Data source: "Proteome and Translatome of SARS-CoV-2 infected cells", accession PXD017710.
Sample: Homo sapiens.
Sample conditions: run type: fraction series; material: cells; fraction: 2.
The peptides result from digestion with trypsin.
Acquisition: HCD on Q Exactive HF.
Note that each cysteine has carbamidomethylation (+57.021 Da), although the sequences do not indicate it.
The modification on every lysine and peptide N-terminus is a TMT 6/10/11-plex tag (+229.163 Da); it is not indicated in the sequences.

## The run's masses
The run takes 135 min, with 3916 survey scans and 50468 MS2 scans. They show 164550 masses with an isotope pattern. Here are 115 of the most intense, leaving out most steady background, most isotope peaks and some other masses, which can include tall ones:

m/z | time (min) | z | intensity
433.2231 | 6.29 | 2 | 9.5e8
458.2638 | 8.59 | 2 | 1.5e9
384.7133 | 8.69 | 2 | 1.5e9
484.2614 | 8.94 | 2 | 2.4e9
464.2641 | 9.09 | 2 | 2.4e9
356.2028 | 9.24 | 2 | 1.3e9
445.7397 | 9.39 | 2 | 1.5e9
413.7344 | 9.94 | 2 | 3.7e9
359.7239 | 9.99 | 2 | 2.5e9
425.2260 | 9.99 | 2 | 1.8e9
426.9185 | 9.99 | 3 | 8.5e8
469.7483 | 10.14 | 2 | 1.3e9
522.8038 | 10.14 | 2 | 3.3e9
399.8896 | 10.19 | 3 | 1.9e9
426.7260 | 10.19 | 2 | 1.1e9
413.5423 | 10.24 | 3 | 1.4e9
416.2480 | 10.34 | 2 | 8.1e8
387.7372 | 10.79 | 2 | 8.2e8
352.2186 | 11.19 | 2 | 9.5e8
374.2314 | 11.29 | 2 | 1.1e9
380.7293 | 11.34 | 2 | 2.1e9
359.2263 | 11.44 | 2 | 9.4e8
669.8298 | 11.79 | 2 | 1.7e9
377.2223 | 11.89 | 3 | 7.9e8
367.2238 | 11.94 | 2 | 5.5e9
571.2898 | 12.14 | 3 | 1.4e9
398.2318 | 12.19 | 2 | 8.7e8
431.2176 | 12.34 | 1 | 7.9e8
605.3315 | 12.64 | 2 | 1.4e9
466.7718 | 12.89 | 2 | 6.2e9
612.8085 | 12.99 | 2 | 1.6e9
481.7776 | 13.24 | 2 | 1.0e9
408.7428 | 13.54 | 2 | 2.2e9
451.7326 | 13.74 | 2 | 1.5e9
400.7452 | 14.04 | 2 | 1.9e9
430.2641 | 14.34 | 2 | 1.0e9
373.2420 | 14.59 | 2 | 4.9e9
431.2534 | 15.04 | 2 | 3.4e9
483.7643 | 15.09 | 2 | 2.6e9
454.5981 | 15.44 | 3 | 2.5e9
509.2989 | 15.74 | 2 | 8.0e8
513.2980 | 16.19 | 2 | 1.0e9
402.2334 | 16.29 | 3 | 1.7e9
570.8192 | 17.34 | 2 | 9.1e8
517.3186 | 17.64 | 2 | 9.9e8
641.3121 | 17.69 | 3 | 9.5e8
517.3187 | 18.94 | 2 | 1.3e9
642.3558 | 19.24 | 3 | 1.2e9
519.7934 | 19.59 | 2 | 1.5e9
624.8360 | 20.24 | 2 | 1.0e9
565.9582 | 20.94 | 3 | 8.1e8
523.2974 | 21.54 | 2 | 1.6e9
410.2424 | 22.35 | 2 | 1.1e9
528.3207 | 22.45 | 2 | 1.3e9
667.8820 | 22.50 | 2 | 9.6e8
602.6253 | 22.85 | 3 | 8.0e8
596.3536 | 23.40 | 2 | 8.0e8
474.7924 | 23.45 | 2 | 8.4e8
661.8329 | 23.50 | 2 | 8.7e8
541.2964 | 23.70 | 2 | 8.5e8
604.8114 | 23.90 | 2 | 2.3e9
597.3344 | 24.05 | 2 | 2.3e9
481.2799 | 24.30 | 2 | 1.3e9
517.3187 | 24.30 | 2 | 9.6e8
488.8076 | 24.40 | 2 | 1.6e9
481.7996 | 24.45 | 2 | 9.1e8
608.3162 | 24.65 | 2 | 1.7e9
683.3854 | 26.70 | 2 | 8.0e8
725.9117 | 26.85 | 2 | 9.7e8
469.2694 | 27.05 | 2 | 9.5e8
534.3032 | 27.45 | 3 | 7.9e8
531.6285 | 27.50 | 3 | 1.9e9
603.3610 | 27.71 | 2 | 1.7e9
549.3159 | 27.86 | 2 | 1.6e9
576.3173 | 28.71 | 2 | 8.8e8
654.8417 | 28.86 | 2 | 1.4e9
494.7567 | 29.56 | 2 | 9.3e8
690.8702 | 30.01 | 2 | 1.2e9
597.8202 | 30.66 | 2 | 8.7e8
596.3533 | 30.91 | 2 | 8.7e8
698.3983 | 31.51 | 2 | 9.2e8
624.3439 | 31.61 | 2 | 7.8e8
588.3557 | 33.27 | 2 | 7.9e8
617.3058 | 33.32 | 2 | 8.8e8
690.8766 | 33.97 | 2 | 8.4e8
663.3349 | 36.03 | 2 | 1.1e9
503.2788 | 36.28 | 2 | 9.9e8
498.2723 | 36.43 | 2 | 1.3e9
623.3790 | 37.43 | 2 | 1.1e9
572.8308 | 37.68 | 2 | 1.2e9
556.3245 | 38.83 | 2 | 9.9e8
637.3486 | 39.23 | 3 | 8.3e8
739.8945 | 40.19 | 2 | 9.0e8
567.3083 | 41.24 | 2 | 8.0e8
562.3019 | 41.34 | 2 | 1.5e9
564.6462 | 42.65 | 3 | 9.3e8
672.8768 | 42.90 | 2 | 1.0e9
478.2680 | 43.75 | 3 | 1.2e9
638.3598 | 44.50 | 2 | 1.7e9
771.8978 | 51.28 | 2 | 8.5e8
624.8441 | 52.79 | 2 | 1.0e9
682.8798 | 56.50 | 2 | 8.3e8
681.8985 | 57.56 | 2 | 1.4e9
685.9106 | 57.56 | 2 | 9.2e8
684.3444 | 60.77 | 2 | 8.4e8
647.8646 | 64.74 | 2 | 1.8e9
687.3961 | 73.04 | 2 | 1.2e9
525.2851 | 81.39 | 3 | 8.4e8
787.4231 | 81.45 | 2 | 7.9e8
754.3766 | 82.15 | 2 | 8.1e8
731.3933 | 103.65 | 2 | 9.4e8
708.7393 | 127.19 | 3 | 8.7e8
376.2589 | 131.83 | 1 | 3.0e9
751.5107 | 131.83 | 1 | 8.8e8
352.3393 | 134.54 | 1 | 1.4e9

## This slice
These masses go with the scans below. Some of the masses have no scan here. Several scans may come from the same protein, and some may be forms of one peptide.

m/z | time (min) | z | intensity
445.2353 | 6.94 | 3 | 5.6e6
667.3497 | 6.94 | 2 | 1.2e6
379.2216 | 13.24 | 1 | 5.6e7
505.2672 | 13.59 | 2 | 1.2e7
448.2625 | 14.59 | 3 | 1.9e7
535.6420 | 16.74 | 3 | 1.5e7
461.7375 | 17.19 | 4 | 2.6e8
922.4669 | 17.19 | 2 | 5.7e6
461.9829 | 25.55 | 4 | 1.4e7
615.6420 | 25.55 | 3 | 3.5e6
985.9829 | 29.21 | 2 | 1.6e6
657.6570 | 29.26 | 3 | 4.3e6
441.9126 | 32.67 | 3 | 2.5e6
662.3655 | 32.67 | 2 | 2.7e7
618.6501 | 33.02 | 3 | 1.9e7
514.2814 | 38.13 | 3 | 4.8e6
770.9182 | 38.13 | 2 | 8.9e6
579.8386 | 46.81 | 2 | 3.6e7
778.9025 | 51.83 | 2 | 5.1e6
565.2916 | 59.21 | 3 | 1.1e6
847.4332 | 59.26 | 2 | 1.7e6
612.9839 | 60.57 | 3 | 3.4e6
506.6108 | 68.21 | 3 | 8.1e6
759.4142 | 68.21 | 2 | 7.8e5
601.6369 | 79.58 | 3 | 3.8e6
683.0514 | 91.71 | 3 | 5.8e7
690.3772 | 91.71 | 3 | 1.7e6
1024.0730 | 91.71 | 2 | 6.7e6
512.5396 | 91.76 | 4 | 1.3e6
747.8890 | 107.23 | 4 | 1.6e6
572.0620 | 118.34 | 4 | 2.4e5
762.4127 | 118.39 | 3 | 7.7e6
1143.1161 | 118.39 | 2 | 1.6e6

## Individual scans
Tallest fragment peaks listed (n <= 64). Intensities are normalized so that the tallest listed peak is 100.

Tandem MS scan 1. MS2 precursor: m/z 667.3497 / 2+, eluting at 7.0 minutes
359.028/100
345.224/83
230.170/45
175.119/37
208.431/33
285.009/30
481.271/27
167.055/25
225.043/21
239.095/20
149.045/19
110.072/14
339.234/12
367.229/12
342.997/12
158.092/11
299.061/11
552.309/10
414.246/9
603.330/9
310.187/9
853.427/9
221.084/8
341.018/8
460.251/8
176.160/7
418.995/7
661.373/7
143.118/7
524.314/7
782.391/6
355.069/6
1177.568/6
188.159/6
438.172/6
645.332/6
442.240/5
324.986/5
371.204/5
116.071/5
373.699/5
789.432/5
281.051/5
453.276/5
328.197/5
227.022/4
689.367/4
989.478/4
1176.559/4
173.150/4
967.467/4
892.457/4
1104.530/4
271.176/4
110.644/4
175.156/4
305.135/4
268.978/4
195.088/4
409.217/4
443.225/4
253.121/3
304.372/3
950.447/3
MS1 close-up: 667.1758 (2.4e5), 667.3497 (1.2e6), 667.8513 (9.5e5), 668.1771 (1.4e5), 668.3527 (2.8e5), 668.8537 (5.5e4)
Ions assigned:
175.119 y1 +R
345.224 y3 +GL
460.251 y4 +N[+0.9840]
645.332 y7 +GAG
782.391 y8 +H
853.427 y9 +A
967.467 y10 +N
367.229 b1 +H
481.271 b2 +N
552.309 b3 +A
689.367 b4 +H
373.699 b5^2 +G
409.217 b6^2 +A
989.478 b8 +GN[+0.9840]
158.092 y1-17
271.176 y2-17
328.197 y3-17
442.240 y4-18
443.225 y4-17
950.447 y10-17
339.234 a1
453.276 a2
524.314 a3
661.373 a4
110.072 Imm-H
230.170 whole tag
Rank 1: HNAHGAGN[+0.9840]GLR (high)

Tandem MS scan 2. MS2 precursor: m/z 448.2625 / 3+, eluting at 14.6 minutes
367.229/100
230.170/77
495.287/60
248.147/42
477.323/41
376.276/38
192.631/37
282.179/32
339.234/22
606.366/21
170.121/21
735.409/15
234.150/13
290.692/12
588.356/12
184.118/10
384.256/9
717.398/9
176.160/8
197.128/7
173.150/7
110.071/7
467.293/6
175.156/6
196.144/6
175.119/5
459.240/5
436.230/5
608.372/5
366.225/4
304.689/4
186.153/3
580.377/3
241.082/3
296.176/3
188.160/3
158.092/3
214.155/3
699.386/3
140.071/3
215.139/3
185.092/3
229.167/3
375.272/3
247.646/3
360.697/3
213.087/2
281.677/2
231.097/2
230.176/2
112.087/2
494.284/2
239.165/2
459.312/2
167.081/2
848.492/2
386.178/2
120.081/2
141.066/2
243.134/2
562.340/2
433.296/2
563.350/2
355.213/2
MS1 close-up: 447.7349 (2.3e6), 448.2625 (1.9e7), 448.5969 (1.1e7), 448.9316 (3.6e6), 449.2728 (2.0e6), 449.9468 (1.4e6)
Ions assigned:
376.276 y1 +K
477.323 y2 +T
239.165 y2^2
606.366 y3 +E
735.409 y4 +E
848.492 y5 +L
367.229 b1 +H
184.118 b1^2
495.287 b2 +Q
248.147 b2^2
608.372 b3 +L
304.689 b3^2
459.312 y2-18
588.356 y3-18
717.398 y4-18
296.176 b3-17^2
360.697 b4-17^2
339.234 a1
467.293 a2
580.377 a3
213.087 internal-ET-18
215.139 internal-LE-28
231.097 internal-ET
243.134 internal-LE
110.071 Imm-H
230.170 whole tag
Rank 1: HQLEETK (high)

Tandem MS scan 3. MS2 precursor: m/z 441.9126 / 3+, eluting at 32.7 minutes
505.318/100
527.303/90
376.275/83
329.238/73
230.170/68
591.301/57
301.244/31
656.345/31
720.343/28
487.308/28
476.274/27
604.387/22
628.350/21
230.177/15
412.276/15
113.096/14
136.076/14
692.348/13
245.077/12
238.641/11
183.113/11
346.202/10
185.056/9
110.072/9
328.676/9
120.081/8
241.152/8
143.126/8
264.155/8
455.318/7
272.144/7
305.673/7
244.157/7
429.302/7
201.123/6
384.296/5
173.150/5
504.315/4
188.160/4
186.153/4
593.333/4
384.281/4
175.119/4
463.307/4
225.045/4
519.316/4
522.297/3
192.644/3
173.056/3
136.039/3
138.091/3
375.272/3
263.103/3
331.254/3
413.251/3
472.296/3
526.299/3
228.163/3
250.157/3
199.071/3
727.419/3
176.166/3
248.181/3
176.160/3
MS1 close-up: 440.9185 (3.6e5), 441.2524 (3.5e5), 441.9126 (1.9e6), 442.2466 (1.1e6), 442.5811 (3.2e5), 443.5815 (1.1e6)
Ions assigned:
376.275 y1 +K
505.318 y2 +E
604.387 y3 +V
329.238 b1 +V
476.274 b2 +M[+15.9949]
591.301 b3 +D
720.343 b4 +E
487.308 y2-18
244.157 y2-18^2
412.276 b2-64
527.303 b3-64
656.345 b4-64
301.244 a1
692.348 a4
245.077 internal-DE
230.170 whole tag
Rank 1: VM[+15.9949]DEVEK (high)

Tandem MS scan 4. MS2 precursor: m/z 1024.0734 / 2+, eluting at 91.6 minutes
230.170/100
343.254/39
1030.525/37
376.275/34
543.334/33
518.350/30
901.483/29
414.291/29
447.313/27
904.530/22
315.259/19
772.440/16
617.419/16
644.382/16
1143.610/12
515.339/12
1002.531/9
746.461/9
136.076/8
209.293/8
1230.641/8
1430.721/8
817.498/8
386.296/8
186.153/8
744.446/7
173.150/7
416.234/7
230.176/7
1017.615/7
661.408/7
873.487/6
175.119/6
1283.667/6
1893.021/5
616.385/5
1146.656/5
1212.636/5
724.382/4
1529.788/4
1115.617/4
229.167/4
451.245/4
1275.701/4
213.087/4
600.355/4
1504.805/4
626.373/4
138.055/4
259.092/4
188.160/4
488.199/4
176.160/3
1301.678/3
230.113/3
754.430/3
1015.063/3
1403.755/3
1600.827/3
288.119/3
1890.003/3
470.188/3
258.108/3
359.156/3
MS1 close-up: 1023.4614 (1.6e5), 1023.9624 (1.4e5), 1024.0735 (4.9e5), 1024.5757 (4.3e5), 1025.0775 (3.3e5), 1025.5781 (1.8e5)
Ions assigned:
376.275 y1 +K
447.313 y2 +A
518.350 y3 +A
617.419 y4 +V
746.461 y5 +E
817.498 y6 +A
904.530 y7 +S
1017.615 y8 +I
1146.656 y9 +E
1275.701 y10 +E
1403.755 y11 +Q
1504.805 y12 +T
343.254 b1 +L
414.291 b2 +A
543.334 b3 +E
644.382 b4 +T
772.440 b5 +Q
901.483 b6 +E
1030.525 b7 +E
1143.610 b8 +I
1230.641 b9 +S
1301.678 b10 +A
1430.721 b11 +E
1529.788 b12 +V
1600.827 b13 +A
626.373 b4-18
754.430 b5-18
1212.636 b9-18
1283.667 b10-18
315.259 a1
386.296 a2
515.339 a3
616.385 a4
744.446 a5
873.487 a6
1002.531 a7
1115.617 a8
1015.063 parent-18^2
230.113 internal-TQ
258.108 internal-QE
259.092 internal-EE
288.119 internal-SAE
359.156 internal-ETQ
488.199 internal-ETQE
230.170 whole tag
Rank 1: LAETQEEISAEVAAK (high)

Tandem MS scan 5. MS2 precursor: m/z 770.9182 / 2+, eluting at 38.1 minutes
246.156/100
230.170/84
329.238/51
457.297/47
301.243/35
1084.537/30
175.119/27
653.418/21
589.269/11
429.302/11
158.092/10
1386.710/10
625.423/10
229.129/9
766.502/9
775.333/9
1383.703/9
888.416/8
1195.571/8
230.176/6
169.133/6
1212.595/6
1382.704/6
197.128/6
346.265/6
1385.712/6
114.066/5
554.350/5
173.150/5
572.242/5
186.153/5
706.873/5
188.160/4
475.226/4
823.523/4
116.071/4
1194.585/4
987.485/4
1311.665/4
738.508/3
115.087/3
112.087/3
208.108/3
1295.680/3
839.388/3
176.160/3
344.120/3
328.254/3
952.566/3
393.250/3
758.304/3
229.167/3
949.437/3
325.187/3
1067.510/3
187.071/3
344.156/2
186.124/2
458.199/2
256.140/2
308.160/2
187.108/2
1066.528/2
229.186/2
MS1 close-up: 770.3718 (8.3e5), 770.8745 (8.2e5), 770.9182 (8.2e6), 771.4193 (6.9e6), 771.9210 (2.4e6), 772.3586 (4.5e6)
Ions assigned:
175.119 y1 +R
246.156 y2 +A
475.226 y5 +GGD
589.269 y6 +N
775.333 y8 +GE
888.416 y9 +I
987.485 y10 +V
1084.537 y11 +P
1212.595 y12 +Q
329.238 b1 +V
457.297 b2 +Q
554.350 b3 +P
653.418 b4 +V
766.502 b5 +I
823.523 b6 +G
952.566 b7 +E
1295.680 b11
158.092 y1-17
229.129 y2-17
344.156 y3-17
458.199 y5-17
572.242 y6-17
758.304 y8-17
1066.528 y11-18
1067.510 y11-17
1194.585 y12-18
1195.571 y12-17
301.243 a1
429.302 a2
625.423 a4
738.508 a5
169.133 internal-PV-28
187.071 internal-GE
197.128 internal-PV
325.187 internal-QPV
344.120 internal-NGGD
112.087 Imm-R-17
230.170 whole tag
Rank 1: VQPVIGENGGDAR (high)

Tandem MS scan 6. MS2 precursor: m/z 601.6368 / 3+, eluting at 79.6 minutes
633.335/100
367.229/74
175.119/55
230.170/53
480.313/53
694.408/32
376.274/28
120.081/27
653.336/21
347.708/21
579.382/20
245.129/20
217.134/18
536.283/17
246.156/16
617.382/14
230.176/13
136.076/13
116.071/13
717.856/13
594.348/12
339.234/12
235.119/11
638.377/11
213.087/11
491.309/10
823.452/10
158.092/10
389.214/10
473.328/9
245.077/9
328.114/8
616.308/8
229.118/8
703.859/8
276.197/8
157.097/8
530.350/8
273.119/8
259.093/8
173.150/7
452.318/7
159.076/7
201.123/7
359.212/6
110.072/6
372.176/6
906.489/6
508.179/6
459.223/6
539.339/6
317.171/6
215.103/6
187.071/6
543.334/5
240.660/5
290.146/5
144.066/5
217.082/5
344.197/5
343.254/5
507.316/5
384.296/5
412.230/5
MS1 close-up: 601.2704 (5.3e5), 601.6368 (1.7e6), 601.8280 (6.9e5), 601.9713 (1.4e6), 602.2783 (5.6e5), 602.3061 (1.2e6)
Ions assigned:
175.119 y1 +R
290.146 y2 +D
389.214 y3 +V
536.283 y4 +F
633.335 y5 +P
317.171 y5^2
367.229 b1 +H
480.313 b2 +L
240.660 b2^2
579.382 b3 +V
694.408 b4 +D
347.708 b4^2
823.452 b5 +E
412.230 b5^2
158.092 y1-17
273.119 y2-17
616.308 y5-17
906.489 b6-18
339.234 a1
452.318 a2
213.087 internal-DP
215.103 internal-VD
217.082 internal-DE-28
217.134 internal-PF-28
245.077 internal-DE
245.129 internal-PF
344.197 internal-PFV
459.223 internal-DPFV
110.072 Imm-H
120.081 Imm-F
230.170 whole tag
Rank 1: HLVDETMDPFVDR (high)

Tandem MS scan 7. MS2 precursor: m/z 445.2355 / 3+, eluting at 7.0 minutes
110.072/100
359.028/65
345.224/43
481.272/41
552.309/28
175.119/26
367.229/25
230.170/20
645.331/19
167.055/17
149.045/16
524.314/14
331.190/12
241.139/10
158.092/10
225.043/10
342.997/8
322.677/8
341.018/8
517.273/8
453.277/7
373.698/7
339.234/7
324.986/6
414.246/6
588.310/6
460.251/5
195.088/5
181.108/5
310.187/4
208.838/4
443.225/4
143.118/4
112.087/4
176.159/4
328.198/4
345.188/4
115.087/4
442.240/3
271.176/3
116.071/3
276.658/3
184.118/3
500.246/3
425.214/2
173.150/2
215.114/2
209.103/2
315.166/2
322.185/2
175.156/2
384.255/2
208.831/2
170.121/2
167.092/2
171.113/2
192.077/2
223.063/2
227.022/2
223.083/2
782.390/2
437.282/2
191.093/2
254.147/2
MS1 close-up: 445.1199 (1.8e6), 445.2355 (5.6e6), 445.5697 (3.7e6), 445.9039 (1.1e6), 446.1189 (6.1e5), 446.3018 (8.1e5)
Same neutral mass as scan 1, in a different charge state and at about the same time. The peaks in common include that scan's b2, b3, b5^2, y1, y3, y4, y7 and y8.
Ions assigned:
175.119 y1 +R
345.224 y3 +GL
460.251 y4 +N[+0.9840]
517.273 y5 +G
588.310 y6 +A
645.331 y7 +G
782.390 y8 +H
367.229 b1 +H
184.118 b1^2
481.272 b2 +N
241.139 b2^2
552.309 b3 +A
276.658 b3^2
345.188 b4^2 +H
373.698 b5^2 +G
158.092 y1-17
271.176 y2-17
328.198 y3-17
442.240 y4-18
443.225 y4-17
500.246 y5-17
339.234 a1
453.277 a2
524.314 a3
143.118 internal-GL-28
167.092 internal-HG-28
171.113 internal-GL
181.108 internal-AH-28
195.088 internal-HG
209.103 internal-AH
110.072 Imm-H
112.087 Imm-R-17
230.170 whole tag
Rank 1: HNAHGAGN[+0.9840]GLR (high)

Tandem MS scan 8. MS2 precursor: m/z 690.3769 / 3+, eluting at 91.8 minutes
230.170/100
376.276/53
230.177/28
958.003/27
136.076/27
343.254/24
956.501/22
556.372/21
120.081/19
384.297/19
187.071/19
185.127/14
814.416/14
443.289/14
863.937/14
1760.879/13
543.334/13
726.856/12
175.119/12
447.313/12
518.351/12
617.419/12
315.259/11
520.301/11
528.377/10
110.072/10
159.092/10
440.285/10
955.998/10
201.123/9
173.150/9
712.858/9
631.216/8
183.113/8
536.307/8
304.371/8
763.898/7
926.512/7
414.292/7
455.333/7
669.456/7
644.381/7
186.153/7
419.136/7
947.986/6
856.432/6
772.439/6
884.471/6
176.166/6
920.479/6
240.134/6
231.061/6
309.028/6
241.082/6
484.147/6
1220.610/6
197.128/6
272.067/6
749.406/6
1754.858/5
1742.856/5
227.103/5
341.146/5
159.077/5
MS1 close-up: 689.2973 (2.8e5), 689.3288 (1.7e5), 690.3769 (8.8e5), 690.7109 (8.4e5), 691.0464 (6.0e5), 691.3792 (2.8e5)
Relative to scan 4, this peptide measures about 21.98 Da heavier. Recurring here: scan 4's b2, b3, b4, b5, y1, y2, y3 and y4. Moved by the same mass: scan 4's y7 to 926.512.
Ions assigned:
376.276 y1 +K
447.313 y2 +A
518.351 y3 +A
617.419 y4 +V
926.512 y7 +SAE[+21.9819]
520.301 y8^2 +I
763.898 y12^2
863.937 y14^2 +AE
343.254 b1 +L
414.292 b2 +A
543.334 b3 +E
644.381 b4 +T
772.439 b5 +Q
315.259 a1
230.170 whole tag
Rank 1: LAETQEEISAEVAAK and a sodium ion in place of a proton (+21.982 Da), position not fixed by the fragments (fairly high)

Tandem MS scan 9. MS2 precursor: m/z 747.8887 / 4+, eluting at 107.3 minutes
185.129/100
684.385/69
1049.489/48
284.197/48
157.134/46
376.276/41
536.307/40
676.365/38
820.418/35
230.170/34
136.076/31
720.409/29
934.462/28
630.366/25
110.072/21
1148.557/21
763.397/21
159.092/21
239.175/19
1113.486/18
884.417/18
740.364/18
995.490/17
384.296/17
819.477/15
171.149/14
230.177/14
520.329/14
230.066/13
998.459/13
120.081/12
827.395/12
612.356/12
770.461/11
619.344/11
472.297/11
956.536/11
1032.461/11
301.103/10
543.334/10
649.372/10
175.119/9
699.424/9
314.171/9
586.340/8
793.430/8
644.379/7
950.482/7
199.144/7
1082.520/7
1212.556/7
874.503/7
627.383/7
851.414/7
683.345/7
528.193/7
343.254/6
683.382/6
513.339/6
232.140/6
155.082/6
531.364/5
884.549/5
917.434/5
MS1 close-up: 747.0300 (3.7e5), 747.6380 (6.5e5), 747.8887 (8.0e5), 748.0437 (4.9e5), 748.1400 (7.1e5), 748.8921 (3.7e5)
Ions assigned:
376.276 y1 +K
520.329 y3 +GS
649.372 y4 +E
720.409 y5 +A
819.477 y6 +V
956.536 y7 +H
343.254 b1 +L
472.297 b2 +E
543.334 b3 +A
630.366 b4 +S
793.430 b5 +Y
995.490 b7 +SD
1082.520 b8 +S
612.356 b4-18
528.193 internal-PGEED
110.072 Imm-H
136.076 Imm-Y
230.170 whole tag
Rank 1: LEASYSDSPPGEEDLLVHVAEGSK as its M+1 isotope (high)

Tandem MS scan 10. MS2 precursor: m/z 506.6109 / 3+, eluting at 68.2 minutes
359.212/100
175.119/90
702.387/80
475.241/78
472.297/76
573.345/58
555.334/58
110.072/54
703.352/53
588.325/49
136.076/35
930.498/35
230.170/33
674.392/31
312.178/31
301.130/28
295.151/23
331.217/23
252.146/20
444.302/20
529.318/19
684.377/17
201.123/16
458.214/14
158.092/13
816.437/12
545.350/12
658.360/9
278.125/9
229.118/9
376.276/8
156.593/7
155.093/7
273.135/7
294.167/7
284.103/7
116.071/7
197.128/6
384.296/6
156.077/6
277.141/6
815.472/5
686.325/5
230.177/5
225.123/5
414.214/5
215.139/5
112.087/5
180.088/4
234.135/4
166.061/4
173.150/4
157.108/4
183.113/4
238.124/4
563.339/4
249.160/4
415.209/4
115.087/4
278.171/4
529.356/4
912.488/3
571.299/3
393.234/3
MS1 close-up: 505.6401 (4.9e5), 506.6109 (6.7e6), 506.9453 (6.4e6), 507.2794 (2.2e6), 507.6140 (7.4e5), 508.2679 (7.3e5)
Ions assigned:
175.119 y1 +R
312.178 y2 +H
156.593 y2^2
475.241 y3 +Y
238.124 y3^2
588.325 y4 +I
703.352 y5 +D
816.437 y6 +L
359.212 b1 +E
472.297 b2 +L
573.345 b3 +T
702.387 b4 +E
815.472 b5 +L
930.498 b6 +D
157.108 y1-18
158.092 y1-17
294.167 y2-18
295.151 y2-17
458.214 y3-17
571.299 y4-17
686.325 y5-17
555.334 b3-18
684.377 b4-18
912.488 b6-18
331.217 a1
444.302 a2
545.350 a3
674.392 a4
197.128 internal-LT-18
201.123 internal-LD-28
215.139 internal-LT
229.118 internal-LD
273.135 internal-YH-28
301.130 internal-YH
414.214 internal-IYH
110.072 Imm-H
112.087 Imm-R-17
136.076 Imm-Y
230.170 whole tag
Rank 1: ELTELDIYHR (high)

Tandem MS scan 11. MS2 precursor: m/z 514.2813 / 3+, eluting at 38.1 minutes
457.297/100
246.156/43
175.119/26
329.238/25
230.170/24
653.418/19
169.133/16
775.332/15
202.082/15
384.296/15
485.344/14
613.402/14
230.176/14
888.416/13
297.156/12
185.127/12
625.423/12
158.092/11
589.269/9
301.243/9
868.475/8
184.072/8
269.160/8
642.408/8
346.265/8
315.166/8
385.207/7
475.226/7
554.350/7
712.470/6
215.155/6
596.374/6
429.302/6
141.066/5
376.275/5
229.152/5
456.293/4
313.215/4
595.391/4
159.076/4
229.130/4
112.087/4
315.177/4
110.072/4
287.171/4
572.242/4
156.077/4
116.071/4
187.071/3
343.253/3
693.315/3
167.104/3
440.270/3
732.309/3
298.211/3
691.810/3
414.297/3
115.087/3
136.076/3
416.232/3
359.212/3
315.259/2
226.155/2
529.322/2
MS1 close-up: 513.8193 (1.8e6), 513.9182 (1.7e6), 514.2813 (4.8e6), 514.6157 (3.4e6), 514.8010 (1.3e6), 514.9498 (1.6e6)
The same neutral mass as scan 5, in a different charge state and at about the same time. Recurring here: scan 5's b3, b4, y1, y2, y5, y6, y8 and y9.
Ions assigned:
175.119 y1 +R
246.156 y2 +A
475.226 y5 +GGD
589.269 y6 +N
775.332 y8 +GE
888.416 y9 +I
329.238 b1 +V
457.297 b2 +Q
554.350 b3 +P
653.418 b4 +V
158.092 y1-17
229.130 y2-17
572.242 y6-17
440.270 b2-17
301.243 a1
429.302 a2
625.423 a4
159.076 internal-GE-28
187.071 internal-GE
112.087 Imm-R-17
230.170 whole tag
Rank 1: VQPVIGENGGDAR (high)

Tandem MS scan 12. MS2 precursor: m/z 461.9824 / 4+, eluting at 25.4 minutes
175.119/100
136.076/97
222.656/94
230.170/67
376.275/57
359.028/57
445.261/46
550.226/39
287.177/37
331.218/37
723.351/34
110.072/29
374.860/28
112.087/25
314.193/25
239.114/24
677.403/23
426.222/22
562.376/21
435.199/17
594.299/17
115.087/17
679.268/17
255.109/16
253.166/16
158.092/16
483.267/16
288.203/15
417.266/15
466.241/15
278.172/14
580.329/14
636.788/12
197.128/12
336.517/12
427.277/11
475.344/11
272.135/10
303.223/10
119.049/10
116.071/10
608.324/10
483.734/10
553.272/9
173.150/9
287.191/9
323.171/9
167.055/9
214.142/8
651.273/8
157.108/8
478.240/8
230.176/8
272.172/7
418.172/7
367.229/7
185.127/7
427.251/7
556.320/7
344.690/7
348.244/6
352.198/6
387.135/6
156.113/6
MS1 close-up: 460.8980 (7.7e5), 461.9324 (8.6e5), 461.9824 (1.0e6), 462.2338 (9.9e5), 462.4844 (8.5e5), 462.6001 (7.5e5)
Ions assigned:
175.119 y1 +R
222.656 y3^2 +IR
287.177 y4^2 +E
344.690 y5^2 +D
426.222 y6^2 +Y
336.517 y7^3 +R
374.860 y8^3 +D
331.218 b1 +T
445.261 b2 +N
608.324 b3 +Y
723.351 b4 +N[+0.9840]
636.788 b8^2
157.108 y1-18
158.092 y1-17
314.193 y2-17
427.277 y3-17
214.142 y3-17^2
556.320 y4-17
278.172 y4-18^2
553.272 y8-17^2
427.251 b2-18
303.223 a1
417.266 a2
580.329 a3
272.135 internal-DR
435.199 internal-DRY
550.226 internal-YN[+0.9840]DR
112.087 Imm-R-17
136.076 Imm-Y
230.170 whole tag
Rank 1: TNYN[+0.9840]DRYDEIRR (high)

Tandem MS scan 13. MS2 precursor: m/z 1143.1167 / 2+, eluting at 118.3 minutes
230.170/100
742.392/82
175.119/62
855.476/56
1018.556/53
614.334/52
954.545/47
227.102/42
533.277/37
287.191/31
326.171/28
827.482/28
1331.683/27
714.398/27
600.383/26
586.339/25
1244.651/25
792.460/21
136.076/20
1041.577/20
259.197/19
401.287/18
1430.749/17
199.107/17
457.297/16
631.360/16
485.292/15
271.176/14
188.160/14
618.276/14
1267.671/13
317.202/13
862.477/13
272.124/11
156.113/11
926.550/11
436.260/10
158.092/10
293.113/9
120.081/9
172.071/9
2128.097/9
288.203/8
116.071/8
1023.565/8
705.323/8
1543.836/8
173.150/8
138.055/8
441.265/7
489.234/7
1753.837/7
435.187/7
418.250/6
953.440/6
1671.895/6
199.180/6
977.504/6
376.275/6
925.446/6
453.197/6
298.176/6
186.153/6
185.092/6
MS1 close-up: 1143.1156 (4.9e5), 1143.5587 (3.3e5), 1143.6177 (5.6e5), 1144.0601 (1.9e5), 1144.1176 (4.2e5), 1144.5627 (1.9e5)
Ions assigned:
175.119 y1 +R
288.203 y2 +L
401.287 y3 +I
792.460 y6 +VYE
1018.556 y8 +PE
1244.651 y10 +PE
1331.683 y11 +S
1430.749 y12 +V
1543.836 y13 +L
1671.895 y14 +Q
287.191 b1 +G
485.292 b3 +PT
614.334 b4 +E
742.392 b5 +Q
855.476 b6 +L
954.545 b7 +V
1041.577 b8 +S
1267.671 b10 +PE
158.092 y1-17
271.176 y2-17
1023.565 b8-18
259.197 a1
457.297 a3
586.339 a4
714.398 a5
827.482 a6
926.550 a7
185.092 internal-SP
199.107 internal-PT
227.102 internal-PE
293.113 internal-YE
326.171 internal-PEV
453.197 internal-PEPE
489.234 internal-PEVY
618.276 internal-PEVYE
136.076 Imm-Y
230.170 whole tag
Rank 1: GPTEQLVSPEPEVYEILR (high)

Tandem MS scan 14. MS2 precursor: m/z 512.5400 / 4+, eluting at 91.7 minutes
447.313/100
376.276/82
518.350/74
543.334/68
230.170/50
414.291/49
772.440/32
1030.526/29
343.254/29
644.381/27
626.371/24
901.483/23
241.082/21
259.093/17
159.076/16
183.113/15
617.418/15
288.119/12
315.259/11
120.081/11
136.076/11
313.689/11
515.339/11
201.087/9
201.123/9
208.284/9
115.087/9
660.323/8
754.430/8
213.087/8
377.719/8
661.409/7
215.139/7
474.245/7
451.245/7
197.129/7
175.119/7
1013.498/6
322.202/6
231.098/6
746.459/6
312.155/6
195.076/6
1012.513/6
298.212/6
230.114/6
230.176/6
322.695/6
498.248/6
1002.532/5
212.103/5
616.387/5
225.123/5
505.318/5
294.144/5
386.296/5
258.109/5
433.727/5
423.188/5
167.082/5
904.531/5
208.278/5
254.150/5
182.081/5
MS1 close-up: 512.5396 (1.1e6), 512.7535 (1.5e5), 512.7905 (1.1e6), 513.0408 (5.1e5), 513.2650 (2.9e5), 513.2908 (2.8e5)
The same neutral mass as scan 4, in a different charge state and at about the same time. Shared peaks include that scan's b6, b7, y1, y2, y3, y4, y5 and y7.
Ions assigned:
376.276 y1 +K
447.313 y2 +A
518.350 y3 +A
617.418 y4 +V
746.459 y5 +E
904.531 y7 +SA
343.254 b1 +L
414.291 b2 +A
543.334 b3 +E
644.381 b4 +T
772.440 b5 +Q
901.483 b6 +E
1030.526 b7 +E
626.371 b4-18
754.430 b5-18
1012.513 b7-18
1013.498 b7-17
315.259 a1
386.296 a2
515.339 a3
616.387 a4
1002.532 a7
159.076 internal-SA
183.113 internal-IS-18
201.087 internal-AE
201.123 internal-IS
212.103 internal-TQ-18
213.087 internal-ET-18
230.114 internal-TQ
231.098 internal-ET
241.082 internal-EE-18
258.109 internal-QE
259.093 internal-EE
288.119 internal-SAE
230.170 whole tag
Rank 1: LAETQEEISAEVAAK (high)

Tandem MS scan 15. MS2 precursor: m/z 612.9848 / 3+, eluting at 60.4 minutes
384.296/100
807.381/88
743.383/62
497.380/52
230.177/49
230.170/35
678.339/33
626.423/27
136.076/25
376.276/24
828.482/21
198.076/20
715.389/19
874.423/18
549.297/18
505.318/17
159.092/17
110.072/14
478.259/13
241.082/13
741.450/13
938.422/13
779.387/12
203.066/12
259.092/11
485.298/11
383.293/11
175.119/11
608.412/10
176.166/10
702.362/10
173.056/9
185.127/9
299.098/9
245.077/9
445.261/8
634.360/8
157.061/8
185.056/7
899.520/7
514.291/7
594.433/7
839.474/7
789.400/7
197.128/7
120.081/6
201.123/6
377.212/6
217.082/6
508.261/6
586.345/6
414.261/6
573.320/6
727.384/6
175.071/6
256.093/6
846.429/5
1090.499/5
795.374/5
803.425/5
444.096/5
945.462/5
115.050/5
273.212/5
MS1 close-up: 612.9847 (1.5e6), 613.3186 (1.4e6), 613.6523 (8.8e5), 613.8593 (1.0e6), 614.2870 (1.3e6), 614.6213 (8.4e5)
Ions assigned:
376.276 y1 +K
505.318 y2 +E
634.360 y3 +E
445.261 b2 +SQ
573.320 b3 +Q
702.362 b4 +E
789.400 b5 +S
1090.499 b7 +WD
159.092 Imm-W
230.170 whole tag
Rank 1: SQQESWDLEEK (fairly high)

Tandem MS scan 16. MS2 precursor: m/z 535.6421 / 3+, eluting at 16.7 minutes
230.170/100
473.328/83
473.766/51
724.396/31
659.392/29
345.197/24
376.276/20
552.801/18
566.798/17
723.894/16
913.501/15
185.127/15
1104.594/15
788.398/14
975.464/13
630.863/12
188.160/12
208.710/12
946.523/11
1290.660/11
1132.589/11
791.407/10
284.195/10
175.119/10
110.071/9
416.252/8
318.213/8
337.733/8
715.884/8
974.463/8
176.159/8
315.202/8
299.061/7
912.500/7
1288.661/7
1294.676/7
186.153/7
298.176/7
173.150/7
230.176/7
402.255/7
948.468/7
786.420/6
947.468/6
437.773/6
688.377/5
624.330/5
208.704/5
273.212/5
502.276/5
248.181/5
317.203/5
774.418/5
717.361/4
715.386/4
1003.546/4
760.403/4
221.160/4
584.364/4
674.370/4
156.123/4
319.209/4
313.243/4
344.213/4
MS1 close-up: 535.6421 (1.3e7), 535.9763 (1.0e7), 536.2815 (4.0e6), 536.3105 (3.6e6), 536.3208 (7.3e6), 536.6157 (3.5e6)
Ions assigned:
376.276 y1 +K
473.328 y2 +P
659.392 y4 +GE
774.418 y5 +D
630.863 y7^2 +KE
345.197 b1 +D
416.252 b3^2 +KE
946.523 b4 +D
473.766 b4^2
1003.546 b5 +G
502.276 b5^2
1132.589 b6 +E
566.798 b6^2
584.364 y3-18
317.203 a1
1104.594 a6
230.170 whole tag
Rank 1: DKEDGEPK (high)

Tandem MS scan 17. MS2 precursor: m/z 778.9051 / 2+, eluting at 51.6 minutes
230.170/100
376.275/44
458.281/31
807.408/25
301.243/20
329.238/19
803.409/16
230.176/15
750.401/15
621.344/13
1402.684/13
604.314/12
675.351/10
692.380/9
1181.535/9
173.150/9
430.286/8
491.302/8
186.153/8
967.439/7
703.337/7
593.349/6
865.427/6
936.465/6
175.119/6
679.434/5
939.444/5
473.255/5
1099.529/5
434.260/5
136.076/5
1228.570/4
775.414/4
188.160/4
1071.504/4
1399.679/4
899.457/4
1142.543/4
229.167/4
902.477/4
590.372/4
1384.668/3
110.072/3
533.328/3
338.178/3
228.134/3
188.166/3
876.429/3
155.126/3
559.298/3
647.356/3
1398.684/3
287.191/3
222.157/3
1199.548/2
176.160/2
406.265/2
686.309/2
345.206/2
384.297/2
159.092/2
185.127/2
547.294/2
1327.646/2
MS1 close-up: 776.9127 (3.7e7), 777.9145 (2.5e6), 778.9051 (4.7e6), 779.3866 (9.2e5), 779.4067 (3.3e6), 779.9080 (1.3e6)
Ions assigned:
376.275 y1 +K
491.302 y2 +D
590.372 y3 +V
750.401 y4 +C
865.427 y5 +D
936.465 y6 +A
1099.529 y7 +Y
1228.570 y8 +E
329.238 b1 +V
458.281 b2 +E
621.344 b3 +Y
692.380 b4 +A
807.408 b5 +D
967.439 b6 +C
1181.535 b8 +VD
301.243 a1
430.286 a2
593.349 a3
939.444 a6
136.076 Imm-Y
230.170 whole tag
Rank 1: VEYADCVDK (high)

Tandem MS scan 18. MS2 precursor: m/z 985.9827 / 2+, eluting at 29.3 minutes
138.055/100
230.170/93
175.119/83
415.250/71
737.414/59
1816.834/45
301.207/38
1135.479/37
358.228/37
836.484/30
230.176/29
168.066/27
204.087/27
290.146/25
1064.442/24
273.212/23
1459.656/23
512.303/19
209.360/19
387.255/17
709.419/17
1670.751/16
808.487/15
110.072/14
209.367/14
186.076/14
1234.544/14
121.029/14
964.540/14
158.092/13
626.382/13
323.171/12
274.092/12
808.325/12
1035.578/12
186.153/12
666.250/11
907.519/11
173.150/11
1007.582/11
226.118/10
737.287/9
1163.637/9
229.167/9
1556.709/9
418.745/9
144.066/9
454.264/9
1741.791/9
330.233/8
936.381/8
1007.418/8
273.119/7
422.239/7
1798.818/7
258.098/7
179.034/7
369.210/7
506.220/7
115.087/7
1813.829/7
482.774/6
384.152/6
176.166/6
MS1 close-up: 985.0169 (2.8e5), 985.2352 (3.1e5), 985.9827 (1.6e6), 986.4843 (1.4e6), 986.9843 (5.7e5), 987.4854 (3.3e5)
Ions assigned:
175.119 y1 +R
290.146 y2 +D
506.220 y4 +SE
666.250 y5 +C
737.287 y6 +A
808.325 y7 +A
936.381 y8 +Q
1007.418 y9 +A
1064.442 y10 +G
1135.479 y11 +A
1234.544 y12 +V
1459.656 y14 +PQ
1556.709 y15 +P
1670.751 y17 +GG
301.207 b1 +A
358.228 b2 +G
415.250 b3 +G
512.303 b4 +P
737.414 b6 +PQ
836.484 b7 +V
907.519 b8 +A
964.540 b9 +G
1035.578 b10 +A
1163.637 b11 +Q
158.092 y1-17
273.119 y2-17
273.212 a1
330.233 a2
387.255 a3
709.419 a6
808.487 a7
1007.582 a10
226.118 internal-PQ
323.171 internal-PPQ
422.239 internal-PPQV
230.170 whole tag
Rank 1: AGGPPQVAGAQAACSEDR (high)

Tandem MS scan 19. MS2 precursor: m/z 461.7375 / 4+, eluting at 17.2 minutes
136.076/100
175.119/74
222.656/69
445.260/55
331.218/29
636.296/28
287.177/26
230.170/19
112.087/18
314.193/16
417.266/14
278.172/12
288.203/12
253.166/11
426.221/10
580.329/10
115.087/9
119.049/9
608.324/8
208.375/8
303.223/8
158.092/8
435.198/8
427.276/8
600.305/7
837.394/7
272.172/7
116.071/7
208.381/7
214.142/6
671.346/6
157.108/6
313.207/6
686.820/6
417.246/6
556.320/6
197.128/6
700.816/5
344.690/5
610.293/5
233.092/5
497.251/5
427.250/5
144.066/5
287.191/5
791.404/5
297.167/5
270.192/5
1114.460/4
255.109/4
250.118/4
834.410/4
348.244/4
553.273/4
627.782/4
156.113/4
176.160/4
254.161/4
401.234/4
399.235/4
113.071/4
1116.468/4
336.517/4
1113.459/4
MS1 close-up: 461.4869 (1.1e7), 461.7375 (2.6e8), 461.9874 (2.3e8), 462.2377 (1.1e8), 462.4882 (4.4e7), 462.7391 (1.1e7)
Against scan 12, this peptide measures about 0.98 Da lighter. Recurring here: that scan's b2, b3, y1, y3^2, y4^2, y5^2, y6^2 and y7^3. Shifted by that mass, divided by the ion's charge: scan 12's b8^2 to 636.296.
Ions assigned:
175.119 y1 +R
222.656 y3^2 +IR
287.177 y4^2 +E
344.690 y5^2 +D
426.221 y6^2 +Y
336.517 y7^3 +R
331.218 b1 +T
445.260 b2 +N
608.324 b3 +Y
837.394 b5 +ND
497.251 b6^2 +R
636.296 b8^2 +YD
700.816 b9^2 +E
157.108 y1-18
158.092 y1-17
313.207 y2-18
314.193 y2-17
427.276 y3-17
214.142 y3-17^2
556.320 y4-17
278.172 y4-18^2
671.346 y5-17
834.410 y6-17
553.273 y8-17^2
610.293 y9-17^2
427.250 b2-18
627.782 b8-17^2
303.223 a1
417.266 a2
580.329 a3
270.192 internal-IR
399.235 internal-EIR
435.198 internal-DRY
112.087 Imm-R-17
136.076 Imm-Y
230.170 whole tag
Rank 1: TNYNDRYDEIRR (high)

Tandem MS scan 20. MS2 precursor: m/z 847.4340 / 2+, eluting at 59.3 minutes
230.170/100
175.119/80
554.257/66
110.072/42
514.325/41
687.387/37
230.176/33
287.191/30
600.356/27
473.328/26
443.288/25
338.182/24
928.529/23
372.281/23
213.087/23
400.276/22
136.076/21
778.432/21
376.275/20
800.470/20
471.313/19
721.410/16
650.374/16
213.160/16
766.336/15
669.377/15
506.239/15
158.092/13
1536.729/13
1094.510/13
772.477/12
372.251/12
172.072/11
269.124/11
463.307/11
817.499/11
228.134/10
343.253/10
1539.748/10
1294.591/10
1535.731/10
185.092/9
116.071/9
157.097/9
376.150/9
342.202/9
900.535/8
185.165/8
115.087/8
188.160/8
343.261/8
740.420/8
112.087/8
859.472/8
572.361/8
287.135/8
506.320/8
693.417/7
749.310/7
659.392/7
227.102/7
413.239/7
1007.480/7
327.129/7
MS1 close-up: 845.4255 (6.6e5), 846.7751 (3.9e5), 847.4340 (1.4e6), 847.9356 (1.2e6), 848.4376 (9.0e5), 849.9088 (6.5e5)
Ions assigned:
175.119 y1 +R
554.257 y4 +YSE
766.336 y6 +PD
1007.480 y8 +LQ
1094.510 y9 +S
1294.591 y11 +AE
287.191 b1 +G
400.276 b2 +L
471.313 b3 +A
600.356 b4 +E
687.387 b5 +S
800.470 b6 +L
928.529 b7 +Q
158.092 y1-17
287.135 y2-17
749.310 y6-17
669.377 b5-18
372.281 a2
572.361 a4
659.392 a5
772.477 a6
900.535 a7
376.150 internal-PDY
112.087 Imm-R-17
136.076 Imm-Y
230.170 whole tag
Rank 1: GLAESLQPDYSER (high)

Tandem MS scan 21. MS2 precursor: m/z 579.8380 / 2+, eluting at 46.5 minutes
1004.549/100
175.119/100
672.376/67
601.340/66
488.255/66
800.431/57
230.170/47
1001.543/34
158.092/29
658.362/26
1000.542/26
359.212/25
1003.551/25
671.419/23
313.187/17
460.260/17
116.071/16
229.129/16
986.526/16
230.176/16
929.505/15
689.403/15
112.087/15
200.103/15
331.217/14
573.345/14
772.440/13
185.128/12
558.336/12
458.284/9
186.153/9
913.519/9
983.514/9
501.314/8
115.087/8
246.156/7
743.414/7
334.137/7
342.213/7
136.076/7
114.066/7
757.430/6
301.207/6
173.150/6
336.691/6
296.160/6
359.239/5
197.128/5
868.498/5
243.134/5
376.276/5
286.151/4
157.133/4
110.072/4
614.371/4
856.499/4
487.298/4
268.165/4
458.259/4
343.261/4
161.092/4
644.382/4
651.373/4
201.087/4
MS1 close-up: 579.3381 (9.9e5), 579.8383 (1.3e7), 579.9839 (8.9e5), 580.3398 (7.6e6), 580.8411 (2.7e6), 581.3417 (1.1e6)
Ions assigned:
175.119 y1 +R
246.156 y2 +A
359.239 y3 +L
487.298 y4 +Q
558.336 y5 +A
671.419 y6 +I
359.212 b1 +E
488.255 b2 +E
601.340 b3 +I
672.376 b4 +A
800.431 b5 +Q
913.519 b6 +L
158.092 y1-17
229.129 y2-17
342.213 y3-17
331.217 a1
460.260 a2
573.345 a3
644.382 a4
772.440 a5
157.133 internal-IA-28
185.128 internal-IA
200.103 internal-AQ
243.134 internal-EI
313.187 internal-IAQ
112.087 Imm-R-17
230.170 whole tag
Rank 1: EEIAQLAR (high)

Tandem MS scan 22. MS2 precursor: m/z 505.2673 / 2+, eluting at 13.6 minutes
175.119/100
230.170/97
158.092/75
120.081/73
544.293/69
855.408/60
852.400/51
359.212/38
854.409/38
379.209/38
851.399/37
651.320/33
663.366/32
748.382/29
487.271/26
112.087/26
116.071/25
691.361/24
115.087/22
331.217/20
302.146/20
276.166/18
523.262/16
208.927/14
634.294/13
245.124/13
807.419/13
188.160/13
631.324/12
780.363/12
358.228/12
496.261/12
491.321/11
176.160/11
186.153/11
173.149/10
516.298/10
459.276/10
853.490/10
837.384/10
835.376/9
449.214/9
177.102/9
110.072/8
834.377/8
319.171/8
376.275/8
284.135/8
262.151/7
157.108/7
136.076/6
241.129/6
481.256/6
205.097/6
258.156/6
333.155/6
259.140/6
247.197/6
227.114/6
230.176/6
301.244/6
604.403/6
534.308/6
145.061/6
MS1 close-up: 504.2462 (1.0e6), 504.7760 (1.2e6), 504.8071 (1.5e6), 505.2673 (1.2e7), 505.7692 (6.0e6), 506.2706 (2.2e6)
Ions assigned:
175.119 y1 +R
262.151 y2 +S
319.171 y3 +G
523.262 y5 +GF
651.320 y6 +Q
359.212 b1 +E
487.271 b2 +Q
544.293 b3 +G
691.361 b4 +F
748.382 b5 +G
157.108 y1-18
158.092 y1-17
245.124 y2-17
302.146 y3-17
449.214 y4-17
634.294 y6-17
331.217 a1
459.276 a2
516.298 a3
663.366 a4
496.261 parent-18^2
145.061 internal-GS
177.102 internal-GF-28
205.097 internal-GF
333.155 internal-QGF
112.087 Imm-R-17
120.081 Imm-F
230.170 whole tag
Rank 1: EQGFGSR (high)

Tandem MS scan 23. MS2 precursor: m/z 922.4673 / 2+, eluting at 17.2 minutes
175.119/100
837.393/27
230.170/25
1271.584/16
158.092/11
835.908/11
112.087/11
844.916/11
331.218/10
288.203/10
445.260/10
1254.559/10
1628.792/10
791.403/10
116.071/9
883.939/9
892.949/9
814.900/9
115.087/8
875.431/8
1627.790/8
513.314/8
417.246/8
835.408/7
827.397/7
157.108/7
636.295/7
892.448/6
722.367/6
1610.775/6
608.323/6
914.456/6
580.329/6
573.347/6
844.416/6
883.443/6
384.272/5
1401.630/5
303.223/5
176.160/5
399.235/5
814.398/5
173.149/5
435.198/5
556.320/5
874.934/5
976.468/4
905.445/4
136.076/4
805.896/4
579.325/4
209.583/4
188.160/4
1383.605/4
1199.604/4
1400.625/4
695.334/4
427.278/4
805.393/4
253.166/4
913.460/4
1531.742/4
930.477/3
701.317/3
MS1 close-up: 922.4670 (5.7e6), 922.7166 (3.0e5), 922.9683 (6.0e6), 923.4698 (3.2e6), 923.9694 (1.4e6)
The same neutral mass as scan 19, in a different charge state and at about the same time. Recurring here: scan 19's b1, b2, b3, b5, b8^2 and y1.
Ions assigned:
175.119 y1 +R
573.347 y4 +EIR
331.218 b1 +T
445.260 b2 +N
608.323 b3 +Y
722.367 b4 +N
837.393 b5 +D
1271.584 b8 +RYD
636.295 b8^2
1400.625 b9 +E
835.408 b11^2 +IR
157.108 y1-18
158.092 y1-17
427.278 y3-17
556.320 y4-17
976.468 b6-17
1254.559 b8-17
1383.605 b9-17
303.223 a1
580.329 a3
913.460 parent-18^2
399.235 internal-EIR
435.198 internal-DRY
112.087 Imm-R-17
136.076 Imm-Y
230.170 whole tag
835.908 b11^2 iso1
1401.630 b9 iso1
Rank 1: TNYNDRYDEIRR (high)

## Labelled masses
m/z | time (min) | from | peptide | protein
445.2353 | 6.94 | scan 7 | HNAHGAGN[+0.9840]GLR | PPM1B
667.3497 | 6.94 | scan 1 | HNAHGAGN[+0.9840]GLR | PPM1B
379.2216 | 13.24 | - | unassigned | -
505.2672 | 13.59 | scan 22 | EQGFGSR | NUP188
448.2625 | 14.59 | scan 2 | HQLEETK | OSBP
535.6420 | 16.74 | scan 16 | DKEDGEPK | CCDC12
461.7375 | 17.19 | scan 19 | TNYNDRYDEIRR | RPL7A
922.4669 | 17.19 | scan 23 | TNYNDRYDEIRR | RPL7A
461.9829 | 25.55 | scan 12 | TNYN[+0.9840]DRYDEIRR | RPL7A
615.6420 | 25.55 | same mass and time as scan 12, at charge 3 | TNYN[+0.9840]DRYDEIRR | RPL7A
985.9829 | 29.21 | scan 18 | AGGPPQVAGAQAACSEDR | CENPH
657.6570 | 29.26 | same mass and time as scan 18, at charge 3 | AGGPPQVAGAQAACSEDR | CENPH
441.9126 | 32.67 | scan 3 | VM[+15.9949]DEVEK | LUC7L2
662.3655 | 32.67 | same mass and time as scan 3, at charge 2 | VM[+15.9949]DEVEK | LUC7L2
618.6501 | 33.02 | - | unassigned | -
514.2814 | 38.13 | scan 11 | VQPVIGENGGDAR | OSBP
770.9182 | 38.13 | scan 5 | VQPVIGENGGDAR | OSBP
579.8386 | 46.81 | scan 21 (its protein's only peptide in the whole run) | EEIAQLAR | SIGMAR1 (rests on one peptide)
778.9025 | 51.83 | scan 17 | VEYADCVDK | NUP188
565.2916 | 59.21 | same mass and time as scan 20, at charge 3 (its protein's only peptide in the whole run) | GLAESLQPDYSER | IL2RG (rests on one peptide)
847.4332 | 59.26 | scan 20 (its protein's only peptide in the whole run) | GLAESLQPDYSER | IL2RG (rests on one peptide)
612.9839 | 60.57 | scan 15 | SQQESWDLEEK | CENPH
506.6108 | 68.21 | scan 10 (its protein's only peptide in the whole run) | ELTELDIYHR | ATG9A (rests on one peptide)
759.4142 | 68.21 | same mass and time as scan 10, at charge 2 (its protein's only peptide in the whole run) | ELTELDIYHR | ATG9A (rests on one peptide)
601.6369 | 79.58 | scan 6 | HLVDETMDPFVDR | NUP188
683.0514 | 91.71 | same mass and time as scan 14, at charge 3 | LAETQEEISAEVAAK | LUC7L2
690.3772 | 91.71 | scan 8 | LAETQEEISAEVAAK, carrying a sodium ion in place of a proton (+21.982 Da) at an undetermined site | LUC7L2
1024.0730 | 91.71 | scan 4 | LAETQEEISAEVAAK | LUC7L2
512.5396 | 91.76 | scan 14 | LAETQEEISAEVAAK | LUC7L2
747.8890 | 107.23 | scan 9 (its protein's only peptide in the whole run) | LEASYSDSPPGEEDLLVHVAEGSK as its M+1 isotope | ATG9A (rests on one peptide)
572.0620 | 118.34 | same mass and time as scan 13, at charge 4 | GPTEQLVSPEPEVYEILR | PPM1B
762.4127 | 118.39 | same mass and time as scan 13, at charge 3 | GPTEQLVSPEPEVYEILR | PPM1B
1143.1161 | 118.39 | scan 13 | GPTEQLVSPEPEVYEILR | PPM1B

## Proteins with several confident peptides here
- Scans 1, 7 and 13: 2 peptides of Protein phosphatase 1B (PPM1B, O75688). These scans cover residues 13-23 and 214-231 of its 479 residues.
- Scans 2, 5 and 11: 2 peptides of Oxysterol-binding protein 1 (OSBP, P22059). These scans cover residues 396-402 and 655-667 of its 807 residues.
- Scans 3, 4, 8 and 14: 2 peptides of Putative RNA-binding protein Luc7-like 2 (LUC7L2, Q9Y383). These scans cover residues 108-122 and 155-161 of its 392 residues.
- Scans 6, 17 and 22: 3 peptides of Nucleoporin NUP188 (NUP188, Q5SRE5). These scans cover residues 156-164, 241-247 and 252-264 of its 1749 residues.
- Scans 9 and 10: 2 peptides of Autophagy-related protein 9A (ATG9A, Q7Z3C6). These scans cover residues 11-34 and 202-211 of its 839 residues.
- Scans 15 and 18: 2 peptides of Centromere protein H (CENPH, Q9H3R5). These scans cover residues 22-39 and 143-153 of its 247 residues.